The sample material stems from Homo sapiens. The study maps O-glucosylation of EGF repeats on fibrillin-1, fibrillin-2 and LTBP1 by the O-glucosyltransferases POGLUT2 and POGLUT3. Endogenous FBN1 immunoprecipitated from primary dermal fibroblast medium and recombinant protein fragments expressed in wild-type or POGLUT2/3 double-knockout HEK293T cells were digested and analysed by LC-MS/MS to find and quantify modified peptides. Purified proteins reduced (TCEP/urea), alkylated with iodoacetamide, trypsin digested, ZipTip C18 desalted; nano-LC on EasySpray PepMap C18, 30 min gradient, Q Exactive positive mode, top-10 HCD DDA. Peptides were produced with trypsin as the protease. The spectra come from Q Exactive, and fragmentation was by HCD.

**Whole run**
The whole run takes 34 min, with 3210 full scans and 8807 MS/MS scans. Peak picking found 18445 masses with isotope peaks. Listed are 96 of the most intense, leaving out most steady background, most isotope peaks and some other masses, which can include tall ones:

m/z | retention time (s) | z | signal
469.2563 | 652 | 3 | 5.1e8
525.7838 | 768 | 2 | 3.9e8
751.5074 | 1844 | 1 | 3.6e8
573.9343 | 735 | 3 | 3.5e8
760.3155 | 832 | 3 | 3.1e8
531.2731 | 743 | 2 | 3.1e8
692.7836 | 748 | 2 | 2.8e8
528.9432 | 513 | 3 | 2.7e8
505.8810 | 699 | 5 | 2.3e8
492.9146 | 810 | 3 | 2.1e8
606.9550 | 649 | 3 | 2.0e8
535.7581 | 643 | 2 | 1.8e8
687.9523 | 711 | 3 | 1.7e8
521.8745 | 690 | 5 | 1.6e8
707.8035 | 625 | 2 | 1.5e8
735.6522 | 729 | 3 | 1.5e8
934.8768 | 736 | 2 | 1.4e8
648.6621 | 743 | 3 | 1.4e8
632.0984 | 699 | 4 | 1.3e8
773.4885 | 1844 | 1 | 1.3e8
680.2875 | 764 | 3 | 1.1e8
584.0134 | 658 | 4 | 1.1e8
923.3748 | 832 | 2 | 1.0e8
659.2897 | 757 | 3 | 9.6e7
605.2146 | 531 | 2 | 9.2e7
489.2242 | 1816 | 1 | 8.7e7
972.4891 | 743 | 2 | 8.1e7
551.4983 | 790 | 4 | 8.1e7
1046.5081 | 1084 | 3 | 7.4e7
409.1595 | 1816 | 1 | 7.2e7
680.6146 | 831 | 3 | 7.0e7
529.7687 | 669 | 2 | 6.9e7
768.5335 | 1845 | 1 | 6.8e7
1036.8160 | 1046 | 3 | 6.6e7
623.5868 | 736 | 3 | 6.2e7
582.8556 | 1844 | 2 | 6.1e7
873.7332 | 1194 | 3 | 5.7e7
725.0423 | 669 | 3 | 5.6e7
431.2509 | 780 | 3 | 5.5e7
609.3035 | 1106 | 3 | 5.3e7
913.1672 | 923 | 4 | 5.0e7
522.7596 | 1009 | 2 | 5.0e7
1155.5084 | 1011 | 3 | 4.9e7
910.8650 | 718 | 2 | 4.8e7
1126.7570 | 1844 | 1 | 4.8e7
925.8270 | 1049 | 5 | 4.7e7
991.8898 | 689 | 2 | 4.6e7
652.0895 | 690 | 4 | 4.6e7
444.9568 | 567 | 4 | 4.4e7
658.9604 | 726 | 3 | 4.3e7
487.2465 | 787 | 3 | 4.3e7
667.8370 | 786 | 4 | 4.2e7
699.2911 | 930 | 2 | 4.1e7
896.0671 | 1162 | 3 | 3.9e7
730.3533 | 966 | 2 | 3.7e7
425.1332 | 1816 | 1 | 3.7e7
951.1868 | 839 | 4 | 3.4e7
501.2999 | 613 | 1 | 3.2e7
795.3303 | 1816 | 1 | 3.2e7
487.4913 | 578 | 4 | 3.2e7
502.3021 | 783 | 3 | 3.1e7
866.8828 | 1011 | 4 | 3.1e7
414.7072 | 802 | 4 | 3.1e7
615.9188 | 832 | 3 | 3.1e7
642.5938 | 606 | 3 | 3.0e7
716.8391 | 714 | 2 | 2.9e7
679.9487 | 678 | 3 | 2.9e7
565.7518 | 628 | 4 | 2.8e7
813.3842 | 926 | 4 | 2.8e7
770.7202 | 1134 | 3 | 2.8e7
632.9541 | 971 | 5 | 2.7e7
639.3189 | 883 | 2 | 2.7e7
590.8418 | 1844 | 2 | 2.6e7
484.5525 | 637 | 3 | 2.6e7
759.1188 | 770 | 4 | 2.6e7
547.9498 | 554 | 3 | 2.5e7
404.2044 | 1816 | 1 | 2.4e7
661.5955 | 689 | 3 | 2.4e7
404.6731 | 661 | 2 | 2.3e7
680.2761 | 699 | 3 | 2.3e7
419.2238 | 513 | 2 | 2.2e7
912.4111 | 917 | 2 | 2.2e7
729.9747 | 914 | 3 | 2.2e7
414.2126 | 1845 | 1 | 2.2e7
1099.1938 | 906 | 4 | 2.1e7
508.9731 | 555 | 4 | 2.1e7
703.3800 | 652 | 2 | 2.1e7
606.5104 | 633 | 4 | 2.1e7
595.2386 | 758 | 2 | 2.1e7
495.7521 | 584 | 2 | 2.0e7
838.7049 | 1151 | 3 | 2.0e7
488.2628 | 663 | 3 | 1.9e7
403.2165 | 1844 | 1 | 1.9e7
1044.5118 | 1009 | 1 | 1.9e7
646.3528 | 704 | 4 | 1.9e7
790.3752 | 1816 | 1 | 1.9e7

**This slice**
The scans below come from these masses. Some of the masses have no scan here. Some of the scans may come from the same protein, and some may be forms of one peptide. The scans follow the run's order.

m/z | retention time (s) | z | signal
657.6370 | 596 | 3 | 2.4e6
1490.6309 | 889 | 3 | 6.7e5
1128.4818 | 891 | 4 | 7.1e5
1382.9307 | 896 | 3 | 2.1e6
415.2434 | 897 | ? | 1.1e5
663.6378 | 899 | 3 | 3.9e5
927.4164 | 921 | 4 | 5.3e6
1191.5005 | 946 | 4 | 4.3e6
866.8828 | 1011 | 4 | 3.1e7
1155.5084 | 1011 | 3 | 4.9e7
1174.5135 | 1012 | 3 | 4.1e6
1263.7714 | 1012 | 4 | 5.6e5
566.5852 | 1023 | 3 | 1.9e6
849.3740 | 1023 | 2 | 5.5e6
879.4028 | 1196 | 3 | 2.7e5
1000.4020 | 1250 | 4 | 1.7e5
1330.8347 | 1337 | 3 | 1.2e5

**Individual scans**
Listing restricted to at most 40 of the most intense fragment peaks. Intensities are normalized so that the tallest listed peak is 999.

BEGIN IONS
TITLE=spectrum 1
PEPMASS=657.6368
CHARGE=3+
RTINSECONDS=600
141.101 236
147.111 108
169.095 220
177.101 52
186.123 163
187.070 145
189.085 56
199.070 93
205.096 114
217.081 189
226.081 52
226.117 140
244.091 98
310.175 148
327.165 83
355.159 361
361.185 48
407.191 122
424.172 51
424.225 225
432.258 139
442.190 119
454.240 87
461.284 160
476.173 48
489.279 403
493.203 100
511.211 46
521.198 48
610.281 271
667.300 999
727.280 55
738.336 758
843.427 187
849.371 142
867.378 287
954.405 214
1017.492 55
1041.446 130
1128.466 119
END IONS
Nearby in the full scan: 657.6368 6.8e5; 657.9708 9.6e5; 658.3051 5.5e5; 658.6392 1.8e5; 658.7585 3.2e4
First choice: GKGFVPAGESSSEAGGENYK
Est. probability: 0.99
Marked peaks:
y1 147.111
b2-NH3 169.095
internal-GF-CO 177.101
b2 186.123
internal-GE 187.070
internal-ES-CO 189.085
internal-ES-H2O 199.070
internal-GF 205.096
internal-ES 217.081
internal-EN-H2O 226.081
b3-NH3 226.117
internal-EN 244.091
y2 310.175
internal-PAGE 355.159
y3-NH3 407.191
y3 424.225
internal-KGFV 432.258
internal-PAGES 442.190
a5 461.284
b5 489.279
y5 610.281
y6 667.300
y7 738.336
b9 843.427
y8-H2O 849.371
y8 867.378
y9 954.405
b11 1017.492
y10 1041.446
y11 1128.466

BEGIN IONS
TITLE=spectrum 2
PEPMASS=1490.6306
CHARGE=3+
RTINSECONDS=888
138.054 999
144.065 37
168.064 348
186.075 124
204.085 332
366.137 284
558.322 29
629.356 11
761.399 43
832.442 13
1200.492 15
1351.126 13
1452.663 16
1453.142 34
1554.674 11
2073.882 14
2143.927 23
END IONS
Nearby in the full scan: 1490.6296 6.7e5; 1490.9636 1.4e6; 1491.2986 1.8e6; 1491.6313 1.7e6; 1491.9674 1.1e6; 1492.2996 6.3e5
First choice: none found

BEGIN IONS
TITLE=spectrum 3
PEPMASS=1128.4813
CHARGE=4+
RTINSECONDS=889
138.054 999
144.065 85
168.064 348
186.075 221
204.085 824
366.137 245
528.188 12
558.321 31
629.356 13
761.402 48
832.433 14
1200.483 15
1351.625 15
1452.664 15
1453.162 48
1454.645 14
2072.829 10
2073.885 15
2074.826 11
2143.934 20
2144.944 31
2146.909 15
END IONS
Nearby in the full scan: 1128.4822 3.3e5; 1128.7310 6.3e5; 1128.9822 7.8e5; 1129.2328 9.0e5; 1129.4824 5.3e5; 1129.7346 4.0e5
First choice: no reliable match

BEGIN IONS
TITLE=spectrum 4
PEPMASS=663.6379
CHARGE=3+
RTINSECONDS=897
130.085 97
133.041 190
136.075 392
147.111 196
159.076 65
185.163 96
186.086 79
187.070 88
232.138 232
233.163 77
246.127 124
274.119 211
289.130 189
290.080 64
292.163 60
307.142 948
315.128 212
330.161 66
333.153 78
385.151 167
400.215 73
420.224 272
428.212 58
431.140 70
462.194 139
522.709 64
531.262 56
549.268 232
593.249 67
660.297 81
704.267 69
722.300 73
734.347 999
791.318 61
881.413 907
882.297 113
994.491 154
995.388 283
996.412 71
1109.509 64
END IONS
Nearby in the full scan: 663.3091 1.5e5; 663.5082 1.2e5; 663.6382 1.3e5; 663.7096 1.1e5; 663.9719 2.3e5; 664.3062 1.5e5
First choice: YKDADEC[Carbamidomethyl]LLFGQEIC[Carbamidomethyl]K
Est. probability: 0.99
Marked peaks:
y1-NH3 130.085
immonium C(cam) 133.041
immonium Y 136.075
y1 147.111
internal-DA-CO 159.076
internal-GQ 186.086
internal-DA 187.070
internal-C[Carbamidomethyl]L-CO 246.127
internal-C[Carbamidomethyl]L 274.119
y2-H2O 289.130
internal-EC[Carbamidomethyl] 290.080
b2 292.163
y2 307.142
internal-GQE 315.128
y5-H2O²⁺ 330.161
internal-FGQ 333.153
y3 420.224
internal-GQEI 428.212
internal-DADE 431.140
internal-FGQE 462.194
y4-H2O 531.262
y4 549.268
b5 593.249
y5-NH3 660.297
b6 722.300
y6 734.347
y7 881.413
y8 994.491

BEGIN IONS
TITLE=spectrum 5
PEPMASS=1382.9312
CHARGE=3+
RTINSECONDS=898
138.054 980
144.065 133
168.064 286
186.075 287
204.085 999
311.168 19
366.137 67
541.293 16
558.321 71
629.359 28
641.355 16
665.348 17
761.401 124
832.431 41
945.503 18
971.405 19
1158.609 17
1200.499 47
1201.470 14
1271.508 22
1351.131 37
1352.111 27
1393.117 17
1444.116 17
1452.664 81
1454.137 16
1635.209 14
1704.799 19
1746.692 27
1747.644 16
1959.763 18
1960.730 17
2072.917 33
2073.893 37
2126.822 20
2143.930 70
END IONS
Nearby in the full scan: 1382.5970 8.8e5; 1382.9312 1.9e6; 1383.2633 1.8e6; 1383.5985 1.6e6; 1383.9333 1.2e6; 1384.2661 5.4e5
First choice: no peptide assigned

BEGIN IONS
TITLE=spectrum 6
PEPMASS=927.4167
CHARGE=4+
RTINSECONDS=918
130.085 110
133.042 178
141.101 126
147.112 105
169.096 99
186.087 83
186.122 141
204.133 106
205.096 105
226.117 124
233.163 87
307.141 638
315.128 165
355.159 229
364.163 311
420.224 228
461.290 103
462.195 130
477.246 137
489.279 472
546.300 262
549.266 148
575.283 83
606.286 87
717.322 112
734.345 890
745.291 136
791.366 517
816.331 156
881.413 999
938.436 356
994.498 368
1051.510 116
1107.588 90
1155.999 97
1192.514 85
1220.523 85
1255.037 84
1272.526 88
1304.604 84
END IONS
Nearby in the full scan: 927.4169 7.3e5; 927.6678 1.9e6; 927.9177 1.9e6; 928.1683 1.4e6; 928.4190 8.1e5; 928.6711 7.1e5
First choice: GKGFVPAGESSSEAGGENYK[Carbamidomethyl]DADEC[Carbamidomethyl]LLFGQEIC[Carbamidomethyl]K
Est. probability: 0.20
Also possible: GKGFVPAGESSSEAGGE[Carbamidomethyl]NYKDADEC[Carbamidomethyl]LLFGQEIC[Carbamidomethyl]K 0.05; another sequence or form 0.75
Marked peaks (top candidate):
y1-NH3 130.085
immonium C(cam) 133.042
y1 147.112
b2-NH3 169.096
internal-GQ 186.087
b2 186.122
internal-GF 205.096
b3-NH3 226.117
y2 307.141
internal-GQE 315.128
internal-PAGE 355.159
y3 420.224
internal-FGQE 462.195
b5 489.279
y4 549.266
y6-NH3 717.322
y6 734.345
y7 881.413
y8 994.498
y9 1107.588
b23²⁺ 1155.999
b24²⁺ 1220.523
b14 1304.604

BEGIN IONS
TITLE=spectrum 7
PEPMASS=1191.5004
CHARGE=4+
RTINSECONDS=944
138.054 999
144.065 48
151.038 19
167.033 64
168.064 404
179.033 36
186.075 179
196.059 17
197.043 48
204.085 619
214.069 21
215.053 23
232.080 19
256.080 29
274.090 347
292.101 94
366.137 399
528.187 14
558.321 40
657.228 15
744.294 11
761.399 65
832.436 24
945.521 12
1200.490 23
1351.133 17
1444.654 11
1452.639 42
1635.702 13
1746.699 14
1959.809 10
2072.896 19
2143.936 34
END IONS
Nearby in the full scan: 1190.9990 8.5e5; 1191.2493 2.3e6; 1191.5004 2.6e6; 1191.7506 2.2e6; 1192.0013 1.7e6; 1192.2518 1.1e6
First choice: none found

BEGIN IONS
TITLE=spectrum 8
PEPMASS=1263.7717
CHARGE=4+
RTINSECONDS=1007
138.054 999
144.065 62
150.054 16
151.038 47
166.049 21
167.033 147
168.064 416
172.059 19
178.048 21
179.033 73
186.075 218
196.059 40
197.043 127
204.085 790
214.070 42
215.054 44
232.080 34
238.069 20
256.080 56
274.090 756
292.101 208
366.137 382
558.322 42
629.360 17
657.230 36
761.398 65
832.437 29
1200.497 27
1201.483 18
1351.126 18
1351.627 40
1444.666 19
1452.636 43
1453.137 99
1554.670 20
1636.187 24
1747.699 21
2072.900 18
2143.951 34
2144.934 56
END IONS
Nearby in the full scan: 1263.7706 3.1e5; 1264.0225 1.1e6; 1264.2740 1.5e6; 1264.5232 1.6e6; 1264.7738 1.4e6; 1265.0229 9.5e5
First choice: no confident match

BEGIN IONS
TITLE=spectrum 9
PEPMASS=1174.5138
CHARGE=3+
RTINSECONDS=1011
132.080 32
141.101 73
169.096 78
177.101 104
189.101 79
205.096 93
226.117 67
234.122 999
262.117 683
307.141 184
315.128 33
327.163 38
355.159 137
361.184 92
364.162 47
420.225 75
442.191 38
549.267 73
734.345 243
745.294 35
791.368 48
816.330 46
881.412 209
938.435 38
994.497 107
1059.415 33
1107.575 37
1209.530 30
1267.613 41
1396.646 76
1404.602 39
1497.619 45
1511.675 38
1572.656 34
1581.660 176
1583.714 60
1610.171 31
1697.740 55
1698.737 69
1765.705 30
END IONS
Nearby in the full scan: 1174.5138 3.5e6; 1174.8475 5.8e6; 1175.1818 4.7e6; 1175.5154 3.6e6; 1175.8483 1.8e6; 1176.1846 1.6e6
First choice: [Carbamidomethyl]-GFVPAGESSSEAGGENYKDADEC[Carbamidomethyl]LLFGQEIC[Carbamidomethyl]K
Est. probability: 0.35
Also possible: another sequence or form 0.65
Marked peaks:
internal-PA-CO 141.101
internal-PA 169.096
internal-FG-CO 177.101
internal-FG 205.096
internal-PAG 226.117
a2 234.122
b2 262.117
y2 307.141
internal-GQE 315.128
internal-PAGE 355.159
b3 361.184
y3 420.225
internal-PAGES 442.191
y4 549.267
y6 734.345
y7 881.412
y8 994.497
y9 1107.575
y10 1267.613
y11 1396.646
y12 1511.675
y29-NH3²⁺ 1572.656
y14 1697.740
y14 iso1 1698.737

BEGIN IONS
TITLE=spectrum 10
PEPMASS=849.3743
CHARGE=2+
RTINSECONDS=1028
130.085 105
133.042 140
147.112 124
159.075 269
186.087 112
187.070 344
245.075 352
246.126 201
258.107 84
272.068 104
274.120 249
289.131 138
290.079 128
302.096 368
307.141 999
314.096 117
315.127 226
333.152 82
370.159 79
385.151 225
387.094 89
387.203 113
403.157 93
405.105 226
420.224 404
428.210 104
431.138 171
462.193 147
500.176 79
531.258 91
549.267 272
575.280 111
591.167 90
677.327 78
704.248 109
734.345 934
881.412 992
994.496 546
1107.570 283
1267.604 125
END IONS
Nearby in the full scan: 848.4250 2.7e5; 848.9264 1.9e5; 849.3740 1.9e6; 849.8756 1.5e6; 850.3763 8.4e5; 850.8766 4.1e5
Against scan 4, this peptide measures about 291.16 Da lighter. Recurring here: that scan's y1, y2, y3, y4, y6, y7 and y8. Moved by the same mass: that scan's b5 to 302.096 (b3 here), b6 to 431.138 (b4 here).
First choice: DADEC[Carbamidomethyl]LLFGQEIC[Carbamidomethyl]K
Est. probability: 0.99
Marked peaks:
y1-NH3 130.085
immonium C(cam) 133.042
y1 147.112
a2 159.075
internal-GQ 186.087
b2 187.070
internal-DE 245.075
internal-C[Carbamidomethyl]L-CO 246.126
internal-QE 258.107
internal-EC[Carbamidomethyl]-H2O 272.068
internal-C[Carbamidomethyl]L 274.120
y2-H2O 289.131
internal-EC[Carbamidomethyl] 290.079
b3 302.096
y2 307.141
internal-GQE 315.127
internal-FGQ 333.152
internal-DEC[Carbamidomethyl]-H2O 387.094
internal-C[Carbamidomethyl]LL 387.203
internal-DEC[Carbamidomethyl] 405.105
y3 420.224
internal-GQEI 428.210
b4 431.138
internal-FGQE 462.193
y4-H2O 531.258
y4 549.267
b5 591.167
y5 677.327
b6 704.248
y6 734.345
y7 881.412
y8 994.496
y9 1107.570
y10 1267.604

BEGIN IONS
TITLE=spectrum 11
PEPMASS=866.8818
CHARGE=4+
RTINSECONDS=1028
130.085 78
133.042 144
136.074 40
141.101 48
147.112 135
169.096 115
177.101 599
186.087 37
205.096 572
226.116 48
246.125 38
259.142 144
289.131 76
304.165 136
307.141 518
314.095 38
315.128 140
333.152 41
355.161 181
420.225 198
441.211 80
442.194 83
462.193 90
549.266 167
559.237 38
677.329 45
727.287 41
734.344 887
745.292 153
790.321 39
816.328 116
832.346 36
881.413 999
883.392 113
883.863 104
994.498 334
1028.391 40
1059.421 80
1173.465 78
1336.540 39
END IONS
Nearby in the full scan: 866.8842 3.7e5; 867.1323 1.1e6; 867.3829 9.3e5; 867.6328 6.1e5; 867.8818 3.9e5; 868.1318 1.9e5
Compared with scan 4, the neutral mass is about 1475.61 Da heavier. Recurring here: scan 4's y1, y2, y3, y4, y6, y7 and y8.
First choice: GFVPAGESSSEAGGENYKDADEC[Carbamidomethyl]LLFGQEIC[Carbamidomethyl]K
Est. probability: 0.90
Marked peaks:
y1-NH3 130.085
immonium C(cam) 133.042
immonium Y 136.074
internal-PA-CO 141.101
y1 147.112
internal-PA 169.096
a2 177.101
internal-GQ 186.087
b2 205.096
internal-PAG 226.116
y2-H2O 289.131
b3 304.165
y2 307.141
internal-GQE 315.128
internal-FGQ 333.152
internal-PAGE 355.161
y3 420.225
y7²⁺ 441.211
internal-PAGES 442.194
internal-FGQE 462.193
y4 549.266
y5 677.329
y6 734.344
y7 881.413
y8 994.498

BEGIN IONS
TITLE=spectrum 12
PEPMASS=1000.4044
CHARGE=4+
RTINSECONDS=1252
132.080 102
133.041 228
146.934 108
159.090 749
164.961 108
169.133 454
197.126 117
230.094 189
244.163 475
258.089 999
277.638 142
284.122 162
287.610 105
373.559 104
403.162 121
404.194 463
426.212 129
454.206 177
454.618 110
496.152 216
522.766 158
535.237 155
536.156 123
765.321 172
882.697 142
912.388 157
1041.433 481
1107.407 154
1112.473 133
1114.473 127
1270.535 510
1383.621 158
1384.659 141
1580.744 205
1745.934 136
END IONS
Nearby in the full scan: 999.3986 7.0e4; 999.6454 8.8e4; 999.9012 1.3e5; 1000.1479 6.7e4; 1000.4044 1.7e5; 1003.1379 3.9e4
First choice: QEC[Carbamidomethyl]C[Carbamidomethyl]C[Carbamidomethyl]TSGVGWGDNC[Carbamidomethyl]EIFPC[Carbamidomethyl]PVLGTAEFTEMC[Carbamidomethyl]PK at M+2
Est. probability: 0.90
Marked peaks:
immonium C(cam) 133.041
immonium W 159.090
internal-PV-CO 169.133
internal-PV 197.126
internal-PC[Carbamidomethyl]-CO 230.094
y2 244.163
internal-PC[Carbamidomethyl] 258.089
internal-C[Carbamidomethyl]EI 403.162
y3 404.194
internal-PC[Carbamidomethyl]PV 454.206
y4 535.237
y6 765.321
y7 912.388
y8 1041.433
y9 1112.473
y11 1270.535
y12 1383.621

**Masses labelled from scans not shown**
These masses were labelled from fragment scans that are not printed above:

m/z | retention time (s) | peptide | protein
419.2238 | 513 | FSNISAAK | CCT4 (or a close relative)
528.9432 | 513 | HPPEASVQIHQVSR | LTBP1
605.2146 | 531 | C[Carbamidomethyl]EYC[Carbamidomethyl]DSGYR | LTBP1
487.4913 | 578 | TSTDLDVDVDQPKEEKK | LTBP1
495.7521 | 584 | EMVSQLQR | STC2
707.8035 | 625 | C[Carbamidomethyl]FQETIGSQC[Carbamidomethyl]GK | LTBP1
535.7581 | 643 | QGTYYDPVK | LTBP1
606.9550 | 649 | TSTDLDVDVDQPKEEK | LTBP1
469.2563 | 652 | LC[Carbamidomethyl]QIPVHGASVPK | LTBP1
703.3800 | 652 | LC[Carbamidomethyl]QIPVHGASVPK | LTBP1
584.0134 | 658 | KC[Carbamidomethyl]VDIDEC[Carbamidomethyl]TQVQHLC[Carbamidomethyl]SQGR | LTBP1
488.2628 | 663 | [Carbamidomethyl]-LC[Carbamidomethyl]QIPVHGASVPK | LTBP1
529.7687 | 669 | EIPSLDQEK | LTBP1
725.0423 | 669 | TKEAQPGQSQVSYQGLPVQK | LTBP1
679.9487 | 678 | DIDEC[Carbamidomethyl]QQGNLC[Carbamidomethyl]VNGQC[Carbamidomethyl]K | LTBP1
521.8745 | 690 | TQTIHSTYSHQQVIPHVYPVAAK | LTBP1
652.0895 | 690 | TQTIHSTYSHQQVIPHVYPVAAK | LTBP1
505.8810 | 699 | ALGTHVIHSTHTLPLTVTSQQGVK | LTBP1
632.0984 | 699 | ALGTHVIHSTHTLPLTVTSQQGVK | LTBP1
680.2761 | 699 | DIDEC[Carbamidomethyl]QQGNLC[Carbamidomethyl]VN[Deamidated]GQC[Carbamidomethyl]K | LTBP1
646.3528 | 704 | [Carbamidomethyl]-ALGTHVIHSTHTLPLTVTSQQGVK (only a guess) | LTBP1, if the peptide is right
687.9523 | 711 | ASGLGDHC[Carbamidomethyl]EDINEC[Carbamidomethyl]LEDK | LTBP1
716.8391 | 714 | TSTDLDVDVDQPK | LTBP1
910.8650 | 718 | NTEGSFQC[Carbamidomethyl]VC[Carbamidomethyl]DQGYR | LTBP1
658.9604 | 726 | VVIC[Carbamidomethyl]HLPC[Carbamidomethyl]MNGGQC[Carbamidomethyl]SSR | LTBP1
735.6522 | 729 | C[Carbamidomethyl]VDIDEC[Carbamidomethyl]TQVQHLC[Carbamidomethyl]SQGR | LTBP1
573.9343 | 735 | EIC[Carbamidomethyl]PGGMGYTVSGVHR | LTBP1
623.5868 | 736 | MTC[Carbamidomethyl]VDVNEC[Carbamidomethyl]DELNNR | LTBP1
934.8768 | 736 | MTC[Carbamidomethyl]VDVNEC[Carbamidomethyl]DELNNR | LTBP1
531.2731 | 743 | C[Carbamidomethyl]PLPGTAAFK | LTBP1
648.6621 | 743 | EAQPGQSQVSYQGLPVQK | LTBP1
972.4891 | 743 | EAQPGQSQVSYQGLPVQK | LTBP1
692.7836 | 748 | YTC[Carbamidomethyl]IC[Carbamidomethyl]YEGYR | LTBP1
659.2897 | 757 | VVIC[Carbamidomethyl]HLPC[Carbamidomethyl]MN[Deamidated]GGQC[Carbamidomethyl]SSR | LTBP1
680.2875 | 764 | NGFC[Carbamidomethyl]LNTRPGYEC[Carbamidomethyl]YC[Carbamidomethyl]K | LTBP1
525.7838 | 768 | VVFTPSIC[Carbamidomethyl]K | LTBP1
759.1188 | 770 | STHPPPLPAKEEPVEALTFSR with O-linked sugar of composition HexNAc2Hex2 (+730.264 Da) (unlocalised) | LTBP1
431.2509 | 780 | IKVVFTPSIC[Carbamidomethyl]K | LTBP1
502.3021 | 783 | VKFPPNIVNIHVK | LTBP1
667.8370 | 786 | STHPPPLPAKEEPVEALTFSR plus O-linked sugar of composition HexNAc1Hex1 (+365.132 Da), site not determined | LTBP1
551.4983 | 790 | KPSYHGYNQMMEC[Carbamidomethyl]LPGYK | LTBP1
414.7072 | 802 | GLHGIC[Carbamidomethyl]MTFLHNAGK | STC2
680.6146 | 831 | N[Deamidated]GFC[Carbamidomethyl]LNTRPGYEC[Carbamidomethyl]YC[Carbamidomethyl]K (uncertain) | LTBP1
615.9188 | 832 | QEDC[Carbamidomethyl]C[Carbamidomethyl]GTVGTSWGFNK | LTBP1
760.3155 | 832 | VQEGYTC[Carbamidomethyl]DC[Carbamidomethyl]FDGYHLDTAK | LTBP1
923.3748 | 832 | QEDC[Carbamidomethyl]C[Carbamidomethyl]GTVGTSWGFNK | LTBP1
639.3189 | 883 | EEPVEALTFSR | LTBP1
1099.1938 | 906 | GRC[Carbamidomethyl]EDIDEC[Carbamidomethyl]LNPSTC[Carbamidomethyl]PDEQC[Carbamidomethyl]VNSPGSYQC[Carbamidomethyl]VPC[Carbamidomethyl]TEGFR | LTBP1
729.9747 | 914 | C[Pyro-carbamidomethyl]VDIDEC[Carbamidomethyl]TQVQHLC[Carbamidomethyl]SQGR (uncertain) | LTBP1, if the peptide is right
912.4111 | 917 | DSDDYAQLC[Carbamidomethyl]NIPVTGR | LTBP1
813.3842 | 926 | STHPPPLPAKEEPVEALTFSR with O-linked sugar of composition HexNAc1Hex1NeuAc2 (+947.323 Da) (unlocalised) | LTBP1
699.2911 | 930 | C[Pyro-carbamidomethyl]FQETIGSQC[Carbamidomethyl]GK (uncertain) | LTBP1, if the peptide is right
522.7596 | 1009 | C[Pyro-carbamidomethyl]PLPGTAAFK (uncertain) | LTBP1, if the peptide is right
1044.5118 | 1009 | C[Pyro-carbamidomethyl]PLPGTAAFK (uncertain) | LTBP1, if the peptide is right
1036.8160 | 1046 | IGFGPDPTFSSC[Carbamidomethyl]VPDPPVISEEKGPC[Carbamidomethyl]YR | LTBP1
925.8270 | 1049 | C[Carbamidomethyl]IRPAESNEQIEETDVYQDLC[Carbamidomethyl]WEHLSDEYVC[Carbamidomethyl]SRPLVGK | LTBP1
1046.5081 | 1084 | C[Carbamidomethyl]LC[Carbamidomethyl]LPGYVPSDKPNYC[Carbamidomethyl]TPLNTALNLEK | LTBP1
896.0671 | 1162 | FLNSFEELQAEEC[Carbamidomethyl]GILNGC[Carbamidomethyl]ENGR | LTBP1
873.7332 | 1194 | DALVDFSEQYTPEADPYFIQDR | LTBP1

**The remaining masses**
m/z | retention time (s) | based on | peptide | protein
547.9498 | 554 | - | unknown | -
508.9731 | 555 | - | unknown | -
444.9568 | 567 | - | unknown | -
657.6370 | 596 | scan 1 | GKGFVPAGESSSEAGGENYK | LTBP1
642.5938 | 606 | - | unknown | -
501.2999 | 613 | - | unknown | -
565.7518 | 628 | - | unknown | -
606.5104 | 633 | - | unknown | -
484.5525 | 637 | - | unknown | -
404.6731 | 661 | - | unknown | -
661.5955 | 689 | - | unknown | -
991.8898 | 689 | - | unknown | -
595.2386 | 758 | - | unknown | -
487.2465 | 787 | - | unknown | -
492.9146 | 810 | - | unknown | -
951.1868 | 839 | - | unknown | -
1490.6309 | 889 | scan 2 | unknown | -
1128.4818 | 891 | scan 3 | unknown | -
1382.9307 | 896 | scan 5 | unknown | -
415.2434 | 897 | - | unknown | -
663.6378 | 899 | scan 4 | YKDADEC[Carbamidomethyl]LLFGQEIC[Carbamidomethyl]K | LTBP1
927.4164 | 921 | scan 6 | GKGFVPAGESSSEAGGENYK[Carbamidomethyl]DADEC[Carbamidomethyl]LLFGQEIC[Carbamidomethyl]K (only a guess) | LTBP1, if the peptide is right
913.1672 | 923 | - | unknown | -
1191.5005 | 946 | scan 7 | unknown | -
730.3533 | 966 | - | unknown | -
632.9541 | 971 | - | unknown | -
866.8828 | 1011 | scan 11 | GFVPAGESSSEAGGENYKDADEC[Carbamidomethyl]LLFGQEIC[Carbamidomethyl]K | LTBP1
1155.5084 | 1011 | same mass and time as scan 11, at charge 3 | GFVPAGESSSEAGGENYKDADEC[Carbamidomethyl]LLFGQEIC[Carbamidomethyl]K | LTBP1
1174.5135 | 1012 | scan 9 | [Carbamidomethyl]-GFVPAGESSSEAGGENYKDADEC[Carbamidomethyl]LLFGQEIC[Carbamidomethyl]K (only a guess) | LTBP1, if the peptide is right
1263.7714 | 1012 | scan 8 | unknown | -
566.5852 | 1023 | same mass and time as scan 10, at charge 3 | DADEC[Carbamidomethyl]LLFGQEIC[Carbamidomethyl]K | LTBP1
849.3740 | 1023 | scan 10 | DADEC[Carbamidomethyl]LLFGQEIC[Carbamidomethyl]K | LTBP1
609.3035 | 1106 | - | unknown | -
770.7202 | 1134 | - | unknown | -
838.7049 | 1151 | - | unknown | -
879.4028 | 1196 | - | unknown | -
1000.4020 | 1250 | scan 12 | QEC[Carbamidomethyl]C[Carbamidomethyl]C[Carbamidomethyl]TSGVGWGDNC[Carbamidomethyl]EIFPC[Carbamidomethyl]PVLGTAEFTEMC[Carbamidomethyl]PK at M+2 | LTBP1
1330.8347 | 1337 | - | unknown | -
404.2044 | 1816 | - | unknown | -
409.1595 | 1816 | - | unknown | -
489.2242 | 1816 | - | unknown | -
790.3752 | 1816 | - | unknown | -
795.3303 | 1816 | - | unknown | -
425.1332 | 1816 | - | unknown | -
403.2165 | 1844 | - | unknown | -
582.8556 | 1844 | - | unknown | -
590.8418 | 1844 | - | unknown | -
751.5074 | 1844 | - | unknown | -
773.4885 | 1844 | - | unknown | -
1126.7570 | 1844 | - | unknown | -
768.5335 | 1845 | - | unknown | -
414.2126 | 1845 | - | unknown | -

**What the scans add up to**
- Scans 1, 4, 10, 11 and 12: 5 peptides of Latent-transforming growth factor beta-binding protein 1 (LTBP1, Q14766). These scans cover residues 1370-1437 of its 1721 residues. Scans 6 and 9 may belong here too.